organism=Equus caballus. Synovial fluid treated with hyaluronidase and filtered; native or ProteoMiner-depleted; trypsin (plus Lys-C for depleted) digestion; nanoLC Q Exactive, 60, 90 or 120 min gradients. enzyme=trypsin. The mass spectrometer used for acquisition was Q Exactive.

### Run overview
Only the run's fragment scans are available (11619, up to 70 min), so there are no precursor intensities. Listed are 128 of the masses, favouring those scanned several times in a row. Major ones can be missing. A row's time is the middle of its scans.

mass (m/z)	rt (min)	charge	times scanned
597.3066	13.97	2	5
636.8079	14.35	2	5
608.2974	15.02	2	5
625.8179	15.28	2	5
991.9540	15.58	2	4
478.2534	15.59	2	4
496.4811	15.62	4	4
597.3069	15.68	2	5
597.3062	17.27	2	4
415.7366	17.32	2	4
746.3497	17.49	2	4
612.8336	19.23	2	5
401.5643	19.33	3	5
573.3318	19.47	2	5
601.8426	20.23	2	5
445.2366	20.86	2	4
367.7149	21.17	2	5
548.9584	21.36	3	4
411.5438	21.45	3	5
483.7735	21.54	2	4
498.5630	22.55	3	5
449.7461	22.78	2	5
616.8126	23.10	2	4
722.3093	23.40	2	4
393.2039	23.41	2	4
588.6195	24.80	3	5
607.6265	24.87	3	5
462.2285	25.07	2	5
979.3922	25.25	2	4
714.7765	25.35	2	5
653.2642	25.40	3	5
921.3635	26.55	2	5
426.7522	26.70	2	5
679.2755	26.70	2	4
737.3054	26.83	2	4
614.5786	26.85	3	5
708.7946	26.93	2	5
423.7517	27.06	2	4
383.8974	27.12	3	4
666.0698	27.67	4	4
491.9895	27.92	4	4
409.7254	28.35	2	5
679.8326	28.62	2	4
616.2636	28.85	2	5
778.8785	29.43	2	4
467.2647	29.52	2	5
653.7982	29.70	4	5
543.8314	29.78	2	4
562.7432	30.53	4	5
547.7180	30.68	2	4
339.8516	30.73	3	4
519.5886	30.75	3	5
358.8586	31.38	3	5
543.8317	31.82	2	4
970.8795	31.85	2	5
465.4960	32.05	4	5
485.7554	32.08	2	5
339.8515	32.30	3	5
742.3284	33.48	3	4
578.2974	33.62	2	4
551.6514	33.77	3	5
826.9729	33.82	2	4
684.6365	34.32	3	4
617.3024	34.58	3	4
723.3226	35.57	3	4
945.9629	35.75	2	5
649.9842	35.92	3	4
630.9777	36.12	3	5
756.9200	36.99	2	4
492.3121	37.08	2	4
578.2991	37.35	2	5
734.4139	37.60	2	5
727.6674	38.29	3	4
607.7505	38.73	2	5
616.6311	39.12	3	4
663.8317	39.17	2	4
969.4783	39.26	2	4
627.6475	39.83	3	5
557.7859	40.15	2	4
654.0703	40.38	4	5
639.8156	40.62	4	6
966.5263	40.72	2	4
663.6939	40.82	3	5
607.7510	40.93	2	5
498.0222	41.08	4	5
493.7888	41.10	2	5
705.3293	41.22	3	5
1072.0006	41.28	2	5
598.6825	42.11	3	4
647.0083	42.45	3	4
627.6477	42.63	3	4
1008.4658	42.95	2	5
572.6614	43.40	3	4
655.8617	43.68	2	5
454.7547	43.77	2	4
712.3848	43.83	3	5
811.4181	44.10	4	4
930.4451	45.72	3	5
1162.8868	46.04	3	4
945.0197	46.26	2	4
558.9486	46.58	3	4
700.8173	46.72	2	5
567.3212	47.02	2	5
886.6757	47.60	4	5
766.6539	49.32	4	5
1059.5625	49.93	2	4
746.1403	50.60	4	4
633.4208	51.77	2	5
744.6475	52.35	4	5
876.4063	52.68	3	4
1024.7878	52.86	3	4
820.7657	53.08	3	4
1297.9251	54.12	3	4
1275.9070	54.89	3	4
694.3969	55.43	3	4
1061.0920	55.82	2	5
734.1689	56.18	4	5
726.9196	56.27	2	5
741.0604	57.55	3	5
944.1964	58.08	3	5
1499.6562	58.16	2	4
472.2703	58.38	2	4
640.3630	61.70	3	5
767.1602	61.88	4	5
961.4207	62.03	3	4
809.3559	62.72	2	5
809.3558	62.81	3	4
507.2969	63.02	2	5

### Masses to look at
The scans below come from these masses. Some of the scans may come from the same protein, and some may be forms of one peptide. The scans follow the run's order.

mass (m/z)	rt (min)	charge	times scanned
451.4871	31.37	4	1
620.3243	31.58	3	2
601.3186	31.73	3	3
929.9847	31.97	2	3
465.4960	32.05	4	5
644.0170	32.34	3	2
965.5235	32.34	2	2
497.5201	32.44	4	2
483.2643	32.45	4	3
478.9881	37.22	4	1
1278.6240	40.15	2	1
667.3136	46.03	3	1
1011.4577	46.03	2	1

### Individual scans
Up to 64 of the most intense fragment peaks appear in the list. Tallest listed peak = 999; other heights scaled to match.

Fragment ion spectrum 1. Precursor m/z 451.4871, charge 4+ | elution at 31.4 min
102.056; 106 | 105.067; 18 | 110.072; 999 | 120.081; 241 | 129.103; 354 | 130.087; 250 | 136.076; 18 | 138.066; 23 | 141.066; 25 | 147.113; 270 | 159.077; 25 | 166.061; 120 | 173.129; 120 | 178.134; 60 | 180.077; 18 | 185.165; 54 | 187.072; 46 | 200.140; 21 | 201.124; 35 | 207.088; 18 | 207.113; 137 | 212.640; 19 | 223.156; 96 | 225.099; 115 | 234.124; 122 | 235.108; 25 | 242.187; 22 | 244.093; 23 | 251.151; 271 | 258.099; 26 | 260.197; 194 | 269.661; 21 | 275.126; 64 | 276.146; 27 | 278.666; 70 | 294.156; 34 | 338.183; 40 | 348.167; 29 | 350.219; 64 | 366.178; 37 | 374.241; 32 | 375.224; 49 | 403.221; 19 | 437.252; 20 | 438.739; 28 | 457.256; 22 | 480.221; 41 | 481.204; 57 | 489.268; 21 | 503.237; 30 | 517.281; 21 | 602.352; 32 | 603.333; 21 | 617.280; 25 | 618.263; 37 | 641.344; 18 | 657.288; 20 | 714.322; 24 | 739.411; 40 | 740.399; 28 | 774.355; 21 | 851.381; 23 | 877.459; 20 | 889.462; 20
Identified fragments: 102.06 = immonium E; 110.07 = immonium H; 120.08 = immonium F; 129.10 = y1-18; 130.09 = y1-17; 147.11 = y1; 159.08 = internal-GE-28; 185.17 = a2; 187.07 = internal-GE; 207.09 = internal-HS-18; 207.11 = internal-SF-28; 223.16 = internal-LH-28; 225.10 = internal-HS; 235.11 = internal-SF; 242.19 = y2-18; 244.09 = internal-GEG; 251.15 = internal-LH; 260.20 = y2; 275.13 = internal-HH; 294.16 = internal-GVH; 338.18 = internal-LHS; 350.22 = b3; 366.18 = internal-HLD; 375.22 = y3; 437.25 = b4; 481.20 = internal-HLDN[Deamidated]; 503.24 = internal-HHLD; 517.28 = y9(2+); 603.33 = y5; 641.34 = b6; 740.40 = y6; 877.46 = y7
Putative IDs:
1. VLHSFGEGVHHLDN[Deamidated]LK, probability 0.65
Protein: Hemoglobin subunit beta (HBB, P02062) (or a close relative), if the peptide is right

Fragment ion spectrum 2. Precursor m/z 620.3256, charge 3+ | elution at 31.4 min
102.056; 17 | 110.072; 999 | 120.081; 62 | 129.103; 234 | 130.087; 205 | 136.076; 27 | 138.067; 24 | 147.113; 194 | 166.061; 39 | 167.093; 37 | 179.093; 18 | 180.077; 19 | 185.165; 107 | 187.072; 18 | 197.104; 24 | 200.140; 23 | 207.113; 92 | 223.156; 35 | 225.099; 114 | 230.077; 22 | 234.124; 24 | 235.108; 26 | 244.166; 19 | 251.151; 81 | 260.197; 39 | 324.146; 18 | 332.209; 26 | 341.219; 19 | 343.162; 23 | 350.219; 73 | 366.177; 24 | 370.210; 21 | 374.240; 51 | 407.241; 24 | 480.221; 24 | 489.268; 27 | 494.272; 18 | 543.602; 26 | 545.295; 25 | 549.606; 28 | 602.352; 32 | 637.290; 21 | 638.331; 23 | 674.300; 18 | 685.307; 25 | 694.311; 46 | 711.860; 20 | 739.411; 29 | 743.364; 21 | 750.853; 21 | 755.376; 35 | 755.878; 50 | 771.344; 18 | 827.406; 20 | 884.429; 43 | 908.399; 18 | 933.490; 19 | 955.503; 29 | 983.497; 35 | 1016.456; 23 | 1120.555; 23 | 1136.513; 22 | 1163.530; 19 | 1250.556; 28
Identified fragments: 102.06 = immonium E; 110.07 = immonium H; 120.08 = immonium F; 129.10 = y1-18; 130.09 = y1-17; 147.11 = y1; 185.17 = a2; 187.07 = internal-GE; 197.10 = internal-HS-28; 207.11 = internal-SF-28; 223.16 = internal-LH-28; 225.10 = internal-HS; 230.08 = internal-DN; 235.11 = internal-SF; 251.15 = internal-LH; 260.20 = y2; 332.21 = b3-18; 343.16 = internal-LDN; 350.22 = b3; 366.18 = internal-HLD; 370.21 = y6(2+); 374.24 = y3; 480.22 = internal-EGVH[Carbamidomethyl]; 489.27 = y4; 545.30 = y9(2+); 549.61 = y14(3+); 602.35 = y5; 638.33 = y11(2+); 711.86 = y12(2+); 739.41 = y6; 743.36 = b13(2+); 755.38 = y13(2+); 755.88 = y13(2+) M+1; 827.41 = b8; 933.49 = y7; 1120.56 = b10
Putative IDs:
1. VLHSFGEGVH[Carbamidomethyl]HLDNLK, probability 0.60
2. VLHSFGE[Carbamidomethyl]GVHHLDNLK, probability 0.10
Protein: Hemoglobin subunit beta (HBB, P02062) (or a close relative), if the peptide is right

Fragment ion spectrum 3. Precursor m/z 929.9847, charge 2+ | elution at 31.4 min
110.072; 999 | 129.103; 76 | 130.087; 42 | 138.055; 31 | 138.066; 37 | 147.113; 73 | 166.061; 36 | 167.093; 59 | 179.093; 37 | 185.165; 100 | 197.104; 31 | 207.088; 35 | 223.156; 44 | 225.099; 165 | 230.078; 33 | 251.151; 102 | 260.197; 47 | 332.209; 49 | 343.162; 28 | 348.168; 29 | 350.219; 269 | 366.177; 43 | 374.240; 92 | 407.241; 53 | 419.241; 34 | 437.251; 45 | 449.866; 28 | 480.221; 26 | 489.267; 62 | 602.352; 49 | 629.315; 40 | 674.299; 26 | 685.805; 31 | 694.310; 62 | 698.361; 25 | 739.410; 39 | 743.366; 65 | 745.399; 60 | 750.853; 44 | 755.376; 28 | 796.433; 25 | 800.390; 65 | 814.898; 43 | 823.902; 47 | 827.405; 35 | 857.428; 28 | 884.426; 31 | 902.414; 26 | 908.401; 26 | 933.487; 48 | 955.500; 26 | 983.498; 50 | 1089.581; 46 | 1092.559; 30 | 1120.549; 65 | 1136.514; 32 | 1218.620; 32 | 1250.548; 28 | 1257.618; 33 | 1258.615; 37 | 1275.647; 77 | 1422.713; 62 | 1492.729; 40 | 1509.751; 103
Identified fragments: 110.07 = immonium H; 129.10 = y1-18; 130.09 = y1-17; 147.11 = y1; 185.17 = a2; 197.10 = internal-HS-28; 207.09 = internal-HS-18; 223.16 = internal-LH-28; 225.10 = internal-HS; 230.08 = internal-DN; 251.15 = internal-LH; 260.20 = y2; 332.21 = b3-18; 343.16 = internal-LDN; 350.22 = b3; 366.18 = internal-HLD; 374.24 = y3; 419.24 = b4-18; 437.25 = b4; 480.22 = internal-EGVH[Carbamidomethyl]; 489.27 = y4; 602.35 = y5; 629.32 = b11(2+); 739.41 = y6; 743.37 = b13(2+); 755.38 = y13(2+); 800.39 = b14(2+); 814.90 = y14-18(2+); 823.90 = y14(2+); 827.41 = b8; 933.49 = y7; 1089.58 = y9; 1092.56 = a10; 1120.55 = b10; 1218.62 = y10; 1257.62 = b11; 1258.62 = y11-17; 1275.65 = y11; 1422.71 = y12; 1492.73 = y13-17; 1509.75 = y13
Putative IDs:
1. VLHSFGEGVH[Carbamidomethyl]HLDNLK, probability 0.65
2. VLHSFGEGVHH[Carbamidomethyl]LDNLK, probability 0.05
Protein: Hemoglobin subunit beta (HBB, P02062) (or a close relative), if the peptide is right

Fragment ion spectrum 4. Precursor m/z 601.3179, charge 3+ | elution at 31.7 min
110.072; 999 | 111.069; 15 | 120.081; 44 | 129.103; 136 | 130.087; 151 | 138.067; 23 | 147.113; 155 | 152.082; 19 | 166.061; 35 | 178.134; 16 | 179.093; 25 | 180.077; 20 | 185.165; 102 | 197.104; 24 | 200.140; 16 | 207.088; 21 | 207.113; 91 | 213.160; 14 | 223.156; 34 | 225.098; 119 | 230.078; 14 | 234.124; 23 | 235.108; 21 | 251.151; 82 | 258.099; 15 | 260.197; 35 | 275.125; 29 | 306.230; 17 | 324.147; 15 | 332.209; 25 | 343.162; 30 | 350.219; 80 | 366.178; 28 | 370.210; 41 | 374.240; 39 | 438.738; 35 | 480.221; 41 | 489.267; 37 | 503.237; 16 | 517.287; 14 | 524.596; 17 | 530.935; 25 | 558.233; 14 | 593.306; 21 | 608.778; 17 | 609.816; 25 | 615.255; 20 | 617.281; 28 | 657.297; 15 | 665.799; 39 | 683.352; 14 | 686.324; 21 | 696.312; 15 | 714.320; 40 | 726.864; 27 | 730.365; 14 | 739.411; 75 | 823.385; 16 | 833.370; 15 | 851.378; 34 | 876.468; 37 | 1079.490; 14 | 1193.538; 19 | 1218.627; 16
Identified fragments: 110.07 = immonium H; 120.08 = immonium F; 129.10 = y1-18; 130.09 = y1-17; 147.11 = y1; 185.17 = a2; 197.10 = internal-HS-28; 207.09 = internal-HS-18; 207.11 = internal-SF-28; 213.16 = b2; 223.16 = internal-LH-28; 225.10 = internal-HS; 230.08 = internal-DN; 235.11 = internal-SF; 251.15 = internal-LH; 260.20 = y2; 275.13 = internal-HH; 332.21 = b3-18; 343.16 = internal-LDN; 350.22 = b3; 366.18 = internal-HLD; 370.21 = y6(2+); 374.24 = y3; 438.74 = y7(2+); 480.22 = internal-HLDN; 489.27 = y4; 503.24 = internal-HHLD; 609.82 = y11(2+); 683.35 = y12(2+); 726.86 = y13(2+); 739.41 = y6; 876.47 = y7; 1218.63 = y11
Putative IDs:
1. VLHSFGEGVHHLDNLK, probability 0.99
Protein: Hemoglobin subunit beta (HBB, P02062) (or a close relative)

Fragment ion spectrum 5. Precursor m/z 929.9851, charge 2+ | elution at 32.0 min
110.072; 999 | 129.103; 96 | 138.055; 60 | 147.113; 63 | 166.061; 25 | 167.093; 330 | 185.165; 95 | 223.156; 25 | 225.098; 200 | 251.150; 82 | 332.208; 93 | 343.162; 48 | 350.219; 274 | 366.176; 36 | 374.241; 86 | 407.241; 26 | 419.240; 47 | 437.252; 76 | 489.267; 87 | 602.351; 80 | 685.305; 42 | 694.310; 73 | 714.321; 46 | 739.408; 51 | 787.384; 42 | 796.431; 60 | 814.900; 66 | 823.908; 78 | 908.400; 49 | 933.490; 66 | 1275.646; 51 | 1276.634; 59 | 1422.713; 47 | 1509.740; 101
Identified fragments: 110.07 = immonium H; 129.10 = y1-18; 147.11 = y1; 185.17 = a2; 223.16 = internal-LH-28; 225.10 = internal-HS; 251.15 = internal-LH; 332.21 = b3-18; 343.16 = internal-LDN; 350.22 = b3; 374.24 = y3; 419.24 = b4-18; 437.25 = b4; 489.27 = y4; 602.35 = y5; 796.43 = y6; 814.90 = y14-18(2+); 823.91 = y14(2+); 933.49 = y7; 1275.65 = y11; 1422.71 = y12; 1509.74 = y13
Putative IDs:
1. VLHSFGEGVHH[Carbamidomethyl]LDNLK, probability 0.40
2. VLHSFGEGVH[Carbamidomethyl]HLDNLK, probability 0.35
Protein: Hemoglobin subunit beta (HBB, P02062) (or a close relative), if the peptide is right

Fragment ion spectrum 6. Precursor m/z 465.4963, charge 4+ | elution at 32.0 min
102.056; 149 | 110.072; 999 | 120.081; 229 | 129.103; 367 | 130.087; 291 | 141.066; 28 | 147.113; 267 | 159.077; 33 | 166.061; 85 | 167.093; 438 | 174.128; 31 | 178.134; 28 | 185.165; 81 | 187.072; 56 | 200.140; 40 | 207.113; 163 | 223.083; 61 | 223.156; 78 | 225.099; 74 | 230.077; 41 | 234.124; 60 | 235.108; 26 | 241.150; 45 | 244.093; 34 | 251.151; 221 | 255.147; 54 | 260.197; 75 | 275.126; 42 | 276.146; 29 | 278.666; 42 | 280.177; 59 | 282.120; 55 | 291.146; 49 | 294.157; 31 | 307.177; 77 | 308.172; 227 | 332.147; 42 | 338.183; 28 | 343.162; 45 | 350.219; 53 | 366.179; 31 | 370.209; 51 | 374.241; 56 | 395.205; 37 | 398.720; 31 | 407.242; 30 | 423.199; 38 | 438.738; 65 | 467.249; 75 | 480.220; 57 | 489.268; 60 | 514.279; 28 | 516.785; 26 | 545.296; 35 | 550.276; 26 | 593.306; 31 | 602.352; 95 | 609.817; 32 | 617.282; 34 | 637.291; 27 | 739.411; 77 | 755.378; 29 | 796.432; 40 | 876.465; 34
Identified fragments: 102.06 = immonium E; 110.07 = immonium H; 120.08 = immonium F; 129.10 = y1-18; 130.09 = y1-17; 147.11 = y1; 159.08 = internal-GE-28; 185.17 = a2; 187.07 = internal-GE; 207.11 = internal-SF-28; 223.16 = internal-LH-28; 225.10 = internal-HS; 230.08 = internal-DN; 235.11 = internal-SF; 244.09 = internal-GEG; 251.15 = internal-LH; 260.20 = y2; 294.16 = internal-VH[Carbamidomethyl]; 332.15 = internal-H[Carbamidomethyl]H; 338.18 = internal-LHS; 343.16 = internal-LDN; 350.22 = b3; 366.18 = internal-HLD; 370.21 = y6(2+); 374.24 = y3; 467.25 = y7(2+); 480.22 = internal-EGVH[Carbamidomethyl]; 489.27 = y4; 516.79 = y8(2+); 545.30 = y9(2+); 602.35 = y5; 609.82 = y10(2+); 739.41 = y6; 755.38 = y13(2+)
Putative IDs:
1. VLHSFGEGVH[Carbamidomethyl]HLDNLK, probability 0.30
2. VLHSFGEGVHH[Carbamidomethyl]LDNLK, probability 0.25
3. VLHSFGE[Carbamidomethyl]GVHHLDNLK, probability 0.05
4. [Carbamidomethyl]-VLHSFGEGVHHLDNLK, probability 0.05
Protein: Hemoglobin subunit beta (HBB, P02062) (or a close relative), if the peptide is right

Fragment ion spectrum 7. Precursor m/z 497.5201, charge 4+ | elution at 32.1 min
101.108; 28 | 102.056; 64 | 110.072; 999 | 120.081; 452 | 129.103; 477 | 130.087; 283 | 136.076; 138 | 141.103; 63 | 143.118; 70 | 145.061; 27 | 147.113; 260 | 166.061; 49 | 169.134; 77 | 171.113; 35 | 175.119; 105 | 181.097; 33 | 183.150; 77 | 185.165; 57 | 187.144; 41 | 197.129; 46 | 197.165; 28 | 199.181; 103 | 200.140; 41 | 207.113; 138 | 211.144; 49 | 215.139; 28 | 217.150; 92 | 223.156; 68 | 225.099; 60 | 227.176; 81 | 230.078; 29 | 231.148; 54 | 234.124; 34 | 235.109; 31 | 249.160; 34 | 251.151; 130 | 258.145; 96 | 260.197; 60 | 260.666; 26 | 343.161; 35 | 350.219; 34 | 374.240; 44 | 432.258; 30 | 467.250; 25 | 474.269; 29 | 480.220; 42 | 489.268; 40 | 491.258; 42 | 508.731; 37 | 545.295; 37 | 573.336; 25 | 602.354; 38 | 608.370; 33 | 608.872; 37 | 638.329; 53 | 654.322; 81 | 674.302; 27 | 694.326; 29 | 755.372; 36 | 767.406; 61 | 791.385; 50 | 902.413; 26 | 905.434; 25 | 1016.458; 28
Identified fragments: 101.11 = a1; 102.06 = immonium E; 110.07 = immonium H; 120.08 = immonium F; 129.10 = y1-18; 130.09 = y1-17; 147.11 = y1; 207.11 = internal-SF-28; 211.14 = b2-17; 223.16 = internal-LH-28; 225.10 = internal-HS; 230.08 = internal-DN; 231.15 = b4-17(2+); 235.11 = internal-SF; 251.15 = internal-LH; 260.20 = y2; 343.16 = internal-LDN; 350.22 = internal-VLH; 374.24 = y3; 467.25 = y7(2+); 489.27 = y4; 545.30 = y9(2+); 602.35 = y5; 638.33 = y11(2+); 755.37 = y13(2+)
Putative IDs:
1. KVLHSFGEGVHH[Carbamidomethyl]LDNLK, probability 0.40
2. KVLHSFGEGVH[Carbamidomethyl]HLDNLK, probability 0.30
Protein: Hemoglobin subunit beta (HBB, P02062) (or a close relative), if the peptide is right

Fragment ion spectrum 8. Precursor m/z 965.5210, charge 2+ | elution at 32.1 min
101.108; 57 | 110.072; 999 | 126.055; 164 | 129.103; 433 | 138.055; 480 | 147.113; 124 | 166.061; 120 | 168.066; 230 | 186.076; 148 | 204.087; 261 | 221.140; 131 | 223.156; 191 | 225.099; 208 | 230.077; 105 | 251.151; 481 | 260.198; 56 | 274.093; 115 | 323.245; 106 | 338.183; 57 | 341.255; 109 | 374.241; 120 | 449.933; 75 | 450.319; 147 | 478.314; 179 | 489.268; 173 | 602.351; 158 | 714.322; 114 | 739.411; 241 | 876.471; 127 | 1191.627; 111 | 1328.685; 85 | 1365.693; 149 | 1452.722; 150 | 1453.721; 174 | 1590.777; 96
Against scan 4, this peptide measures about 128.10 Da heavier. Recurring here: that scan's y1, y2, y3, y4, y6 and y7. Shifted by that mass: scan 4's b2 to 341.26 (b3 here), b3 to 478.31 (b4 here).
Identified fragments: 101.11 = a1; 110.07 = immonium H; 129.10 = y1-18; 147.11 = y1; 223.16 = internal-LH-28; 225.10 = internal-HS; 230.08 = internal-DN; 251.15 = internal-LH; 260.20 = y2; 323.25 = b3-18; 338.18 = internal-LHS; 341.26 = b3; 374.24 = y3; 450.32 = a4; 478.31 = b4; 489.27 = y4; 602.35 = y5; 739.41 = y6; 876.47 = y7; 1191.63 = b11; 1328.69 = b12; 1365.69 = y12; 1452.72 = y13; 1453.72 = y13 M+1
Putative IDs:
1. KVLHSFGEGVHHLDNLK, probability 0.99
Protein: Hemoglobin subunit beta (HBB, P02062) (or a close relative)

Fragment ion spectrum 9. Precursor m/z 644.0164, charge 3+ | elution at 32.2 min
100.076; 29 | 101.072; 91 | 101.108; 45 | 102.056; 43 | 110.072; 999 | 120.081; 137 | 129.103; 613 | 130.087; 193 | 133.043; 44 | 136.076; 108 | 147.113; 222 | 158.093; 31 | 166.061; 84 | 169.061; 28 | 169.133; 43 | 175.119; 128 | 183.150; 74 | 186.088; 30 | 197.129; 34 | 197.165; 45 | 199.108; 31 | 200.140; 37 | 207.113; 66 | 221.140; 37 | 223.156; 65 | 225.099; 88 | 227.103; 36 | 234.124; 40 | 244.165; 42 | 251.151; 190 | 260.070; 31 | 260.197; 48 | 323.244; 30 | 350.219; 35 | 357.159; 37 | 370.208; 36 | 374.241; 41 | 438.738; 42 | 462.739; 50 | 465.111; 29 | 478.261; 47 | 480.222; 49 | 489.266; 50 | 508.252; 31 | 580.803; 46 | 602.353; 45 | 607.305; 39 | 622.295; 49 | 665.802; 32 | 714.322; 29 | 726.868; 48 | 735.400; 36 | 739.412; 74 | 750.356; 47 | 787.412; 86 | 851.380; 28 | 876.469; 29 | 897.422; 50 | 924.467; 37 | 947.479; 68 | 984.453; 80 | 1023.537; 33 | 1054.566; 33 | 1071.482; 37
The same neutral mass as scan 8, at another charge and at about the same time. Shared peaks include that scan's y1, y2, y3, y4, y5, y6 and y7.
Identified fragments: 101.11 = a1; 102.06 = immonium E; 110.07 = immonium H; 120.08 = immonium F; 129.10 = y1-18; 130.09 = y1-17; 147.11 = y1; 223.16 = internal-LH-28; 225.10 = internal-HS; 251.15 = internal-LH; 260.20 = y2; 323.24 = b3-18; 350.22 = internal-VLH; 370.21 = y6(2+); 374.24 = y3; 438.74 = y7(2+); 480.22 = internal-HLDN; 489.27 = y4; 602.35 = y5; 726.87 = y13(2+); 739.41 = y6; 876.47 = y7; 1054.57 = b10
Putative IDs:
1. KVLHSFGEGVHHLDNLK, probability 0.99
Protein: Hemoglobin subunit beta (HBB, P02062) (or a close relative)

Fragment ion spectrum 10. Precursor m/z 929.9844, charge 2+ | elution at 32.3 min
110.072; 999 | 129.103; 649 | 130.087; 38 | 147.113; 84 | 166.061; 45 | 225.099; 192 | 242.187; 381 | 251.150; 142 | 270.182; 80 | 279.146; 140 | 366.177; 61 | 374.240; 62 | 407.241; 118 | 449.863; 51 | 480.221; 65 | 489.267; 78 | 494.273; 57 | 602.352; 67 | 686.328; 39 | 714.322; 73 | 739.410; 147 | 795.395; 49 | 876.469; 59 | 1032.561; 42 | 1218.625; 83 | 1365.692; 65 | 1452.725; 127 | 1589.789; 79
Against scan 4, this peptide measures about 57.02 Da heavier. The peaks in common include that scan's y1, y3, y4, y6, y7 and y11. Moved by the same mass: that scan's b2 to 270.18, b3 to 407.24.
Identified fragments: 110.07 = immonium H; 129.10 = a1; 130.09 = y1-17; 147.11 = y1; 225.10 = internal-HS; 242.19 = a2; 251.15 = internal-LH; 270.18 = b2; 366.18 = internal-HLD; 374.24 = y3; 407.24 = b3; 480.22 = internal-HLDN; 489.27 = y4; 494.27 = b4; 602.35 = y5; 739.41 = y6; 795.40 = y14(2+); 876.47 = y7; 1032.56 = y9; 1218.63 = y11; 1365.69 = y12; 1452.73 = y13; 1589.79 = y14
Putative IDs:
1. [Carbamidomethyl]-VLHSFGEGVHHLDNLK, probability 0.70
Protein: Hemoglobin subunit beta (HBB, P02062) (or a close relative), if the peptide is right

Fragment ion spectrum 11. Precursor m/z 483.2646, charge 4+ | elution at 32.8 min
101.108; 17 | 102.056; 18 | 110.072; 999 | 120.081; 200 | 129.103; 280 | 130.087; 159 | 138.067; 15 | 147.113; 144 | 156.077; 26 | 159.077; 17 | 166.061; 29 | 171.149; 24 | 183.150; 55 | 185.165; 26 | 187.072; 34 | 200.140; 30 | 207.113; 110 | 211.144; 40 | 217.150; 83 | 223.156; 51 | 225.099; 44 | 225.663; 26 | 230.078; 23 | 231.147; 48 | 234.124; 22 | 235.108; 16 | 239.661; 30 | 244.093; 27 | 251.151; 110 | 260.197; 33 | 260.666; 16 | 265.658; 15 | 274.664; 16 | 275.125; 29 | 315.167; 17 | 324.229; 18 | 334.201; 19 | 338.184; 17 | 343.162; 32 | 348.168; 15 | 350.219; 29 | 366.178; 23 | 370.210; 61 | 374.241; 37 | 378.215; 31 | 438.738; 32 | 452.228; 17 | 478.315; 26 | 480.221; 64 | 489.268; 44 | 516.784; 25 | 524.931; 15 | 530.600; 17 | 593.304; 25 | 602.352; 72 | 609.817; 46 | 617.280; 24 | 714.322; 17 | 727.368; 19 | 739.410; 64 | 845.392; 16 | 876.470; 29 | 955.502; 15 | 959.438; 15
Same neutral mass as scan 8, at another charge. Shared peaks include that scan's b4, y1, y2, y3, y4, y5, y6 and y7.
Identified fragments: 101.11 = a1; 102.06 = immonium E; 110.07 = immonium H; 120.08 = immonium F; 129.10 = y1-18; 130.09 = y1-17; 147.11 = y1; 159.08 = internal-GE-28; 187.07 = internal-GE; 207.11 = internal-SF-28; 211.14 = b2-17; 223.16 = internal-LH-28; 225.10 = internal-HS; 230.08 = internal-DN; 231.15 = b4-17(2+); 235.11 = internal-SF; 239.66 = b4(2+); 244.09 = internal-GEG; 251.15 = internal-LH; 260.20 = y2; 274.66 = b5-17(2+); 275.13 = internal-HH; 324.23 = b3-17; 338.18 = internal-LHS; 343.16 = internal-LDN; 350.22 = internal-VLH; 366.18 = internal-HLD; 370.21 = y6(2+); 374.24 = y3; 438.74 = y7(2+); 478.32 = b4; 480.22 = internal-HLDN; 489.27 = y4; 516.78 = y9(2+); 530.60 = y14(3+); 602.35 = y5; 609.82 = y11(2+); 739.41 = y6; 876.47 = y7; 955.50 = b9
Putative IDs:
1. KVLHSFGEGVHHLDNLK, probability 0.99
Protein: Hemoglobin subunit beta (HBB, P02062) (or a close relative)

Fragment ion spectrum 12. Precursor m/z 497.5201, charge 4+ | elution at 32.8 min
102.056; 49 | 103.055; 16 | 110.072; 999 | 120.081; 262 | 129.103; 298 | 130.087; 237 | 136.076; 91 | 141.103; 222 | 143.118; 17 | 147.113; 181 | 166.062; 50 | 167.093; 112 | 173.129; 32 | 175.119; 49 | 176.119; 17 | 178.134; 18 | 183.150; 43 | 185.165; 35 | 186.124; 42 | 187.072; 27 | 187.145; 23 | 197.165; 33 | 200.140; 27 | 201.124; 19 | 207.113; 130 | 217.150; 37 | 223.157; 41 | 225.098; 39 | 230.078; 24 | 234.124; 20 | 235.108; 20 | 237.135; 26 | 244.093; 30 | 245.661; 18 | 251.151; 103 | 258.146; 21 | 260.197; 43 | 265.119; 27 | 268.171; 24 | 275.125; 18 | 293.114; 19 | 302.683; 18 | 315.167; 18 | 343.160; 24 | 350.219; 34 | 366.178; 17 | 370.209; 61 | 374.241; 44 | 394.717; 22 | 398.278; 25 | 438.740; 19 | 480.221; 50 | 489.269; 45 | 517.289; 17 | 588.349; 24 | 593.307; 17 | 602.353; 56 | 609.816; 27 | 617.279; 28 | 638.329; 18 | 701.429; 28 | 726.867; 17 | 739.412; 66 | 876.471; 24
Compared with scan 11, this peptide measures about 57.02 Da heavier. Recurring here: scan 11's y3, y4, y5, y6, y6(2+), y7, y7(2+) and y11(2+). Moved by the same mass, divided by the ion's charge: scan 11's b4(2+) to 268.17.
Identified fragments: 102.06 = immonium E; 110.07 = immonium H; 120.08 = immonium F; 129.10 = y1-18; 130.09 = y1-17; 147.11 = y1; 186.12 = b1; 187.07 = internal-GE; 207.11 = internal-SF-28; 223.16 = internal-LH-28; 225.10 = internal-HS; 230.08 = internal-DN; 235.11 = internal-SF; 237.14 = internal-VH; 244.09 = internal-GEG; 251.15 = internal-LH; 260.20 = y2; 268.17 = b4(2+); 275.13 = internal-HH; 302.68 = b5-18(2+); 343.16 = internal-LDN; 350.22 = internal-VLH; 366.18 = internal-HLD; 370.21 = y6(2+); 374.24 = y3; 398.28 = b3; 438.74 = y7(2+); 480.22 = internal-HLDN; 489.27 = y4; 602.35 = y5; 609.82 = y11(2+); 726.87 = y13(2+); 739.41 = y6; 876.47 = y7
Putative IDs:
1. [Carbamidomethyl]-KVLHSFGEGVHHLDNLK, probability 0.65
2. K[Carbamidomethyl]VLHSFGEGVHHLDNLK, probability 0.20
Protein: Hemoglobin subunit beta (HBB, P02062) (or a close relative)

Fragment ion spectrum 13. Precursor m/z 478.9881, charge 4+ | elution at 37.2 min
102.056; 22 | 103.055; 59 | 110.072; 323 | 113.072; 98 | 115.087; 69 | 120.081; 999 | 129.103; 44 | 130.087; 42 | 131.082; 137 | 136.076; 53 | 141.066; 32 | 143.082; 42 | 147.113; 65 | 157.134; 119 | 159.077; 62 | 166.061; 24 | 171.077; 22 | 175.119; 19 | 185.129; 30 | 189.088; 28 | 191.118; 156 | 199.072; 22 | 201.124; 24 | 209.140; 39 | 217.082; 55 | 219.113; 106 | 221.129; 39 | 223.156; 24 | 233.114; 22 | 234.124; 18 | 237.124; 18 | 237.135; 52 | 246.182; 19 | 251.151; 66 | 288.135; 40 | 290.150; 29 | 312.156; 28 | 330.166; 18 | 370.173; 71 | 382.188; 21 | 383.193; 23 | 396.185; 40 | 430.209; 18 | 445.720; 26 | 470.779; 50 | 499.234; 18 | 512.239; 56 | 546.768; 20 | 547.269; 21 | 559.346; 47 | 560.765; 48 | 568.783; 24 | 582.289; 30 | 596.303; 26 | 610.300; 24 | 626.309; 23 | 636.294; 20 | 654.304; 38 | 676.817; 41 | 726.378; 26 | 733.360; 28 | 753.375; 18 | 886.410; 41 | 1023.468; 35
Identified fragments: 102.06 = immonium E; 110.07 = immonium H; 115.09 = internal-AA-28; 120.08 = immonium F; 131.08 = a2; 141.07 = b2-18; 143.08 = internal-AA; 157.13 = internal-AL-28; 159.08 = b2; 185.13 = internal-AL; 189.09 = internal-SE-28; 191.12 = internal-FA-28; 199.07 = internal-SE-18; 201.12 = internal-LS; 209.14 = internal-HV-28; 217.08 = internal-SE; 219.11 = internal-FA; 223.16 = internal-LH-28; 233.11 = y2; 237.14 = internal-HV; 251.15 = internal-LH; 288.14 = b3-18; 290.15 = internal-FAA; 312.16 = internal-LSE-18; 330.17 = internal-LSE; 370.17 = y3; 430.21 = b5-18; 512.24 = y8(2+); 568.78 = y9(2+); 676.82 = y11(2+); 726.38 = y6; 733.36 = y12(2+); 886.41 = y7; 1023.47 = y8
Putative IDs:
1. GTFAALSELHC[Carbamidomethyl]DKLHVD, probability 0.99
Protein: Hemoglobin subunit beta (HBB, P02062) (or a close relative)

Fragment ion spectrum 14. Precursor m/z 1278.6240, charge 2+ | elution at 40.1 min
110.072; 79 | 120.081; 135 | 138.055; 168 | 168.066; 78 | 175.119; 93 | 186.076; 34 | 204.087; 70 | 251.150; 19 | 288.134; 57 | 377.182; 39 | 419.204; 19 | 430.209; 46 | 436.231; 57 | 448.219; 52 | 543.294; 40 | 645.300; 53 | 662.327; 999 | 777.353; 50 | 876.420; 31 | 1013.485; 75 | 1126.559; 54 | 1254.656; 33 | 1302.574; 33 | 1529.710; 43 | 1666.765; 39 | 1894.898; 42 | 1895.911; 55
Against scan 13, this peptide measures about 643.31 Da heavier. Shifted by that mass: scan 13's y2 to 876.42 (y7 here), y3 to 1013.49 (y8 here), y7 to 1529.71 (y12 here), y8 to 1666.77 (y13 here).
Identified fragments: 110.07 = immonium H; 120.08 = immonium F; 175.12 = y1; 251.15 = internal-LH; 288.13 = b3-18; 377.18 = b4; 419.20 = y3-17; 430.21 = b5-18; 436.23 = y3; 448.22 = b5; 543.29 = b6-18; 645.30 = y5-17; 662.33 = y5; 777.35 = y6; 876.42 = y7; 1013.49 = y8; 1126.56 = y9; 1254.66 = y10; 1302.57 = b12; 1529.71 = y12; 1666.77 = y13; 1894.90 = b17; 1895.91 = b17 M+1
Putative IDs:
1. GTFAALSELHC[Carbamidomethyl]DKLHVDPENFR, probability 0.99
Protein: Hemoglobin subunit beta (HBB, P02062) (or a close relative)

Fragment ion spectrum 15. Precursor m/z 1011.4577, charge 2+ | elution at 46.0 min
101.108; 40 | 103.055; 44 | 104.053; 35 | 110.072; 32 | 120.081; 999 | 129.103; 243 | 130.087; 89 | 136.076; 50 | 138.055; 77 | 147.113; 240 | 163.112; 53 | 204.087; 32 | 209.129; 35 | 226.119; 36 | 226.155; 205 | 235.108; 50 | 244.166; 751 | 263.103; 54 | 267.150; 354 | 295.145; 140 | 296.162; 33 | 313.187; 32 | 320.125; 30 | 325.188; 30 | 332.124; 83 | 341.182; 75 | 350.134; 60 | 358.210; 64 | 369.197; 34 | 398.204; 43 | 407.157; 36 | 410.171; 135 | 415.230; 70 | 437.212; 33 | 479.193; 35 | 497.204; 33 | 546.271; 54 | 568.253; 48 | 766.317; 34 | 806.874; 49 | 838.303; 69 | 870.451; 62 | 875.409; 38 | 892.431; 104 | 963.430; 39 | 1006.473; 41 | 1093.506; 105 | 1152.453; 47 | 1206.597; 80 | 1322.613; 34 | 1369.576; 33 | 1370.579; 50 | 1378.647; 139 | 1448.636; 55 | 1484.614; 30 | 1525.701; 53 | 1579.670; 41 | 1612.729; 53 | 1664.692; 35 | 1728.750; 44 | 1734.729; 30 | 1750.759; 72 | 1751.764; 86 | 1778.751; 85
Identified fragments: none
Putative IDs: unassigned

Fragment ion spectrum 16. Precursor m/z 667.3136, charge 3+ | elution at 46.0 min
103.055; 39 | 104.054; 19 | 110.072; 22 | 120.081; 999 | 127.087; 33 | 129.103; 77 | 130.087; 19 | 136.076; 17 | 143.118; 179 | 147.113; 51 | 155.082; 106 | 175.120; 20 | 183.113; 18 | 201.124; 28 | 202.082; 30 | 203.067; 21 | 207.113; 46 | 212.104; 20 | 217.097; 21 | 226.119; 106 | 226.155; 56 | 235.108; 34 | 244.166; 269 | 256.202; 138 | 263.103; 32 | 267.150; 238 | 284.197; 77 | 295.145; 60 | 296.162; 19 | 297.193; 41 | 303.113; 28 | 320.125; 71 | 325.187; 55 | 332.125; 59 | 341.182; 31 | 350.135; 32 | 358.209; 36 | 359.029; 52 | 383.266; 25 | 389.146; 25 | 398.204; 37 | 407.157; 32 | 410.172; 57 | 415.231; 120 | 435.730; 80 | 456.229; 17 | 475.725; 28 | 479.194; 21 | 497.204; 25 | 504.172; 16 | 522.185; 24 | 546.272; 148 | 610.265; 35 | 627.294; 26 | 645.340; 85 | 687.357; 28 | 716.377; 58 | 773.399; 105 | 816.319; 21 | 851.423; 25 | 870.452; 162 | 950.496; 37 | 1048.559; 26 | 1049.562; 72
Identified fragments: 104.05 = immonium M; 120.08 = immonium F; 127.09 = internal-PG-28; 129.10 = y1-18; 130.09 = y1-17; 147.11 = y1; 155.08 = internal-PG; 183.11 = internal-LS-18; 201.12 = internal-LS; 202.08 = internal-SN; 203.07 = internal-DS; 207.11 = internal-SF-28; 212.10 = internal-NP; 217.10 = internal-SF-18; 226.12 = internal-PGA; 226.16 = y2-18; 235.11 = internal-SF; 244.17 = y2; 263.10 = internal-FD; 267.15 = a2; 295.15 = b2; 303.11 = internal-MGN; 320.13 = internal-FGD; 325.19 = internal-PGAV; 332.13 = internal-FDS-18; 341.18 = y3-17; 350.14 = internal-FDS; 358.21 = y3; 398.20 = y4-17; 407.16 = internal-DSFG; 410.17 = b3; 415.23 = y4; 435.73 = y9(2+); 456.23 = internal-PGAVM; 479.19 = b4-18; 497.20 = b4; 546.27 = y5; 645.34 = y6; 716.38 = y7; 773.40 = y8; 816.32 = b7; 870.45 = y9
Putative IDs:
1. FFDSFGDLSNPGAVMGNPK, probability 0.99
Protein: Hemoglobin subunit beta (HBB, P02062) (or a close relative)

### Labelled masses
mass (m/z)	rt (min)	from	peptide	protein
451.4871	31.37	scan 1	VLHSFGEGVHHLDN[Deamidated]LK (uncertain)	HBB (or a close relative), if the peptide is right
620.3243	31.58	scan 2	VLHSFGEGVH[Carbamidomethyl]HLDNLK (uncertain)	HBB (or a close relative), if the peptide is right
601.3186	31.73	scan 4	VLHSFGEGVHHLDNLK	HBB (or a close relative)
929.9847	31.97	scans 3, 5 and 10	[Carbamidomethyl]-VLHSFGEGVHHLDNLK (uncertain)	HBB (or a close relative), if the peptide is right
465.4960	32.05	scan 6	VLHSFGEGVH[Carbamidomethyl]HLDNLK (only a guess)	HBB (or a close relative), if the peptide is right
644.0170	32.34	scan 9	KVLHSFGEGVHHLDNLK	HBB (or a close relative)
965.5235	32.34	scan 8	KVLHSFGEGVHHLDNLK	HBB (or a close relative)
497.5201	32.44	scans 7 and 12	[Carbamidomethyl]-KVLHSFGEGVHHLDNLK (site uncertain)	HBB (or a close relative)
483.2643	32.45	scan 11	KVLHSFGEGVHHLDNLK	HBB (or a close relative)
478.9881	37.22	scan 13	GTFAALSELHC[Carbamidomethyl]DKLHVD	HBB (or a close relative)
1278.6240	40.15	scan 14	GTFAALSELHC[Carbamidomethyl]DKLHVDPENFR	HBB (or a close relative)
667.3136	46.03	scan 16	FFDSFGDLSNPGAVMGNPK	HBB (or a close relative)
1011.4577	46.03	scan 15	not assigned	-

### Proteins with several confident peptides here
- Scans 4, 8, 9, 11, 12, 13, 14 and 16: 5 peptides of Hemoglobin subunit beta (HBB, P02062). These scans cover residues 41-59 and 66-104 of its 146 residues. Scans 1, 2, 3, 5, 6, 7 and 10 may belong here too.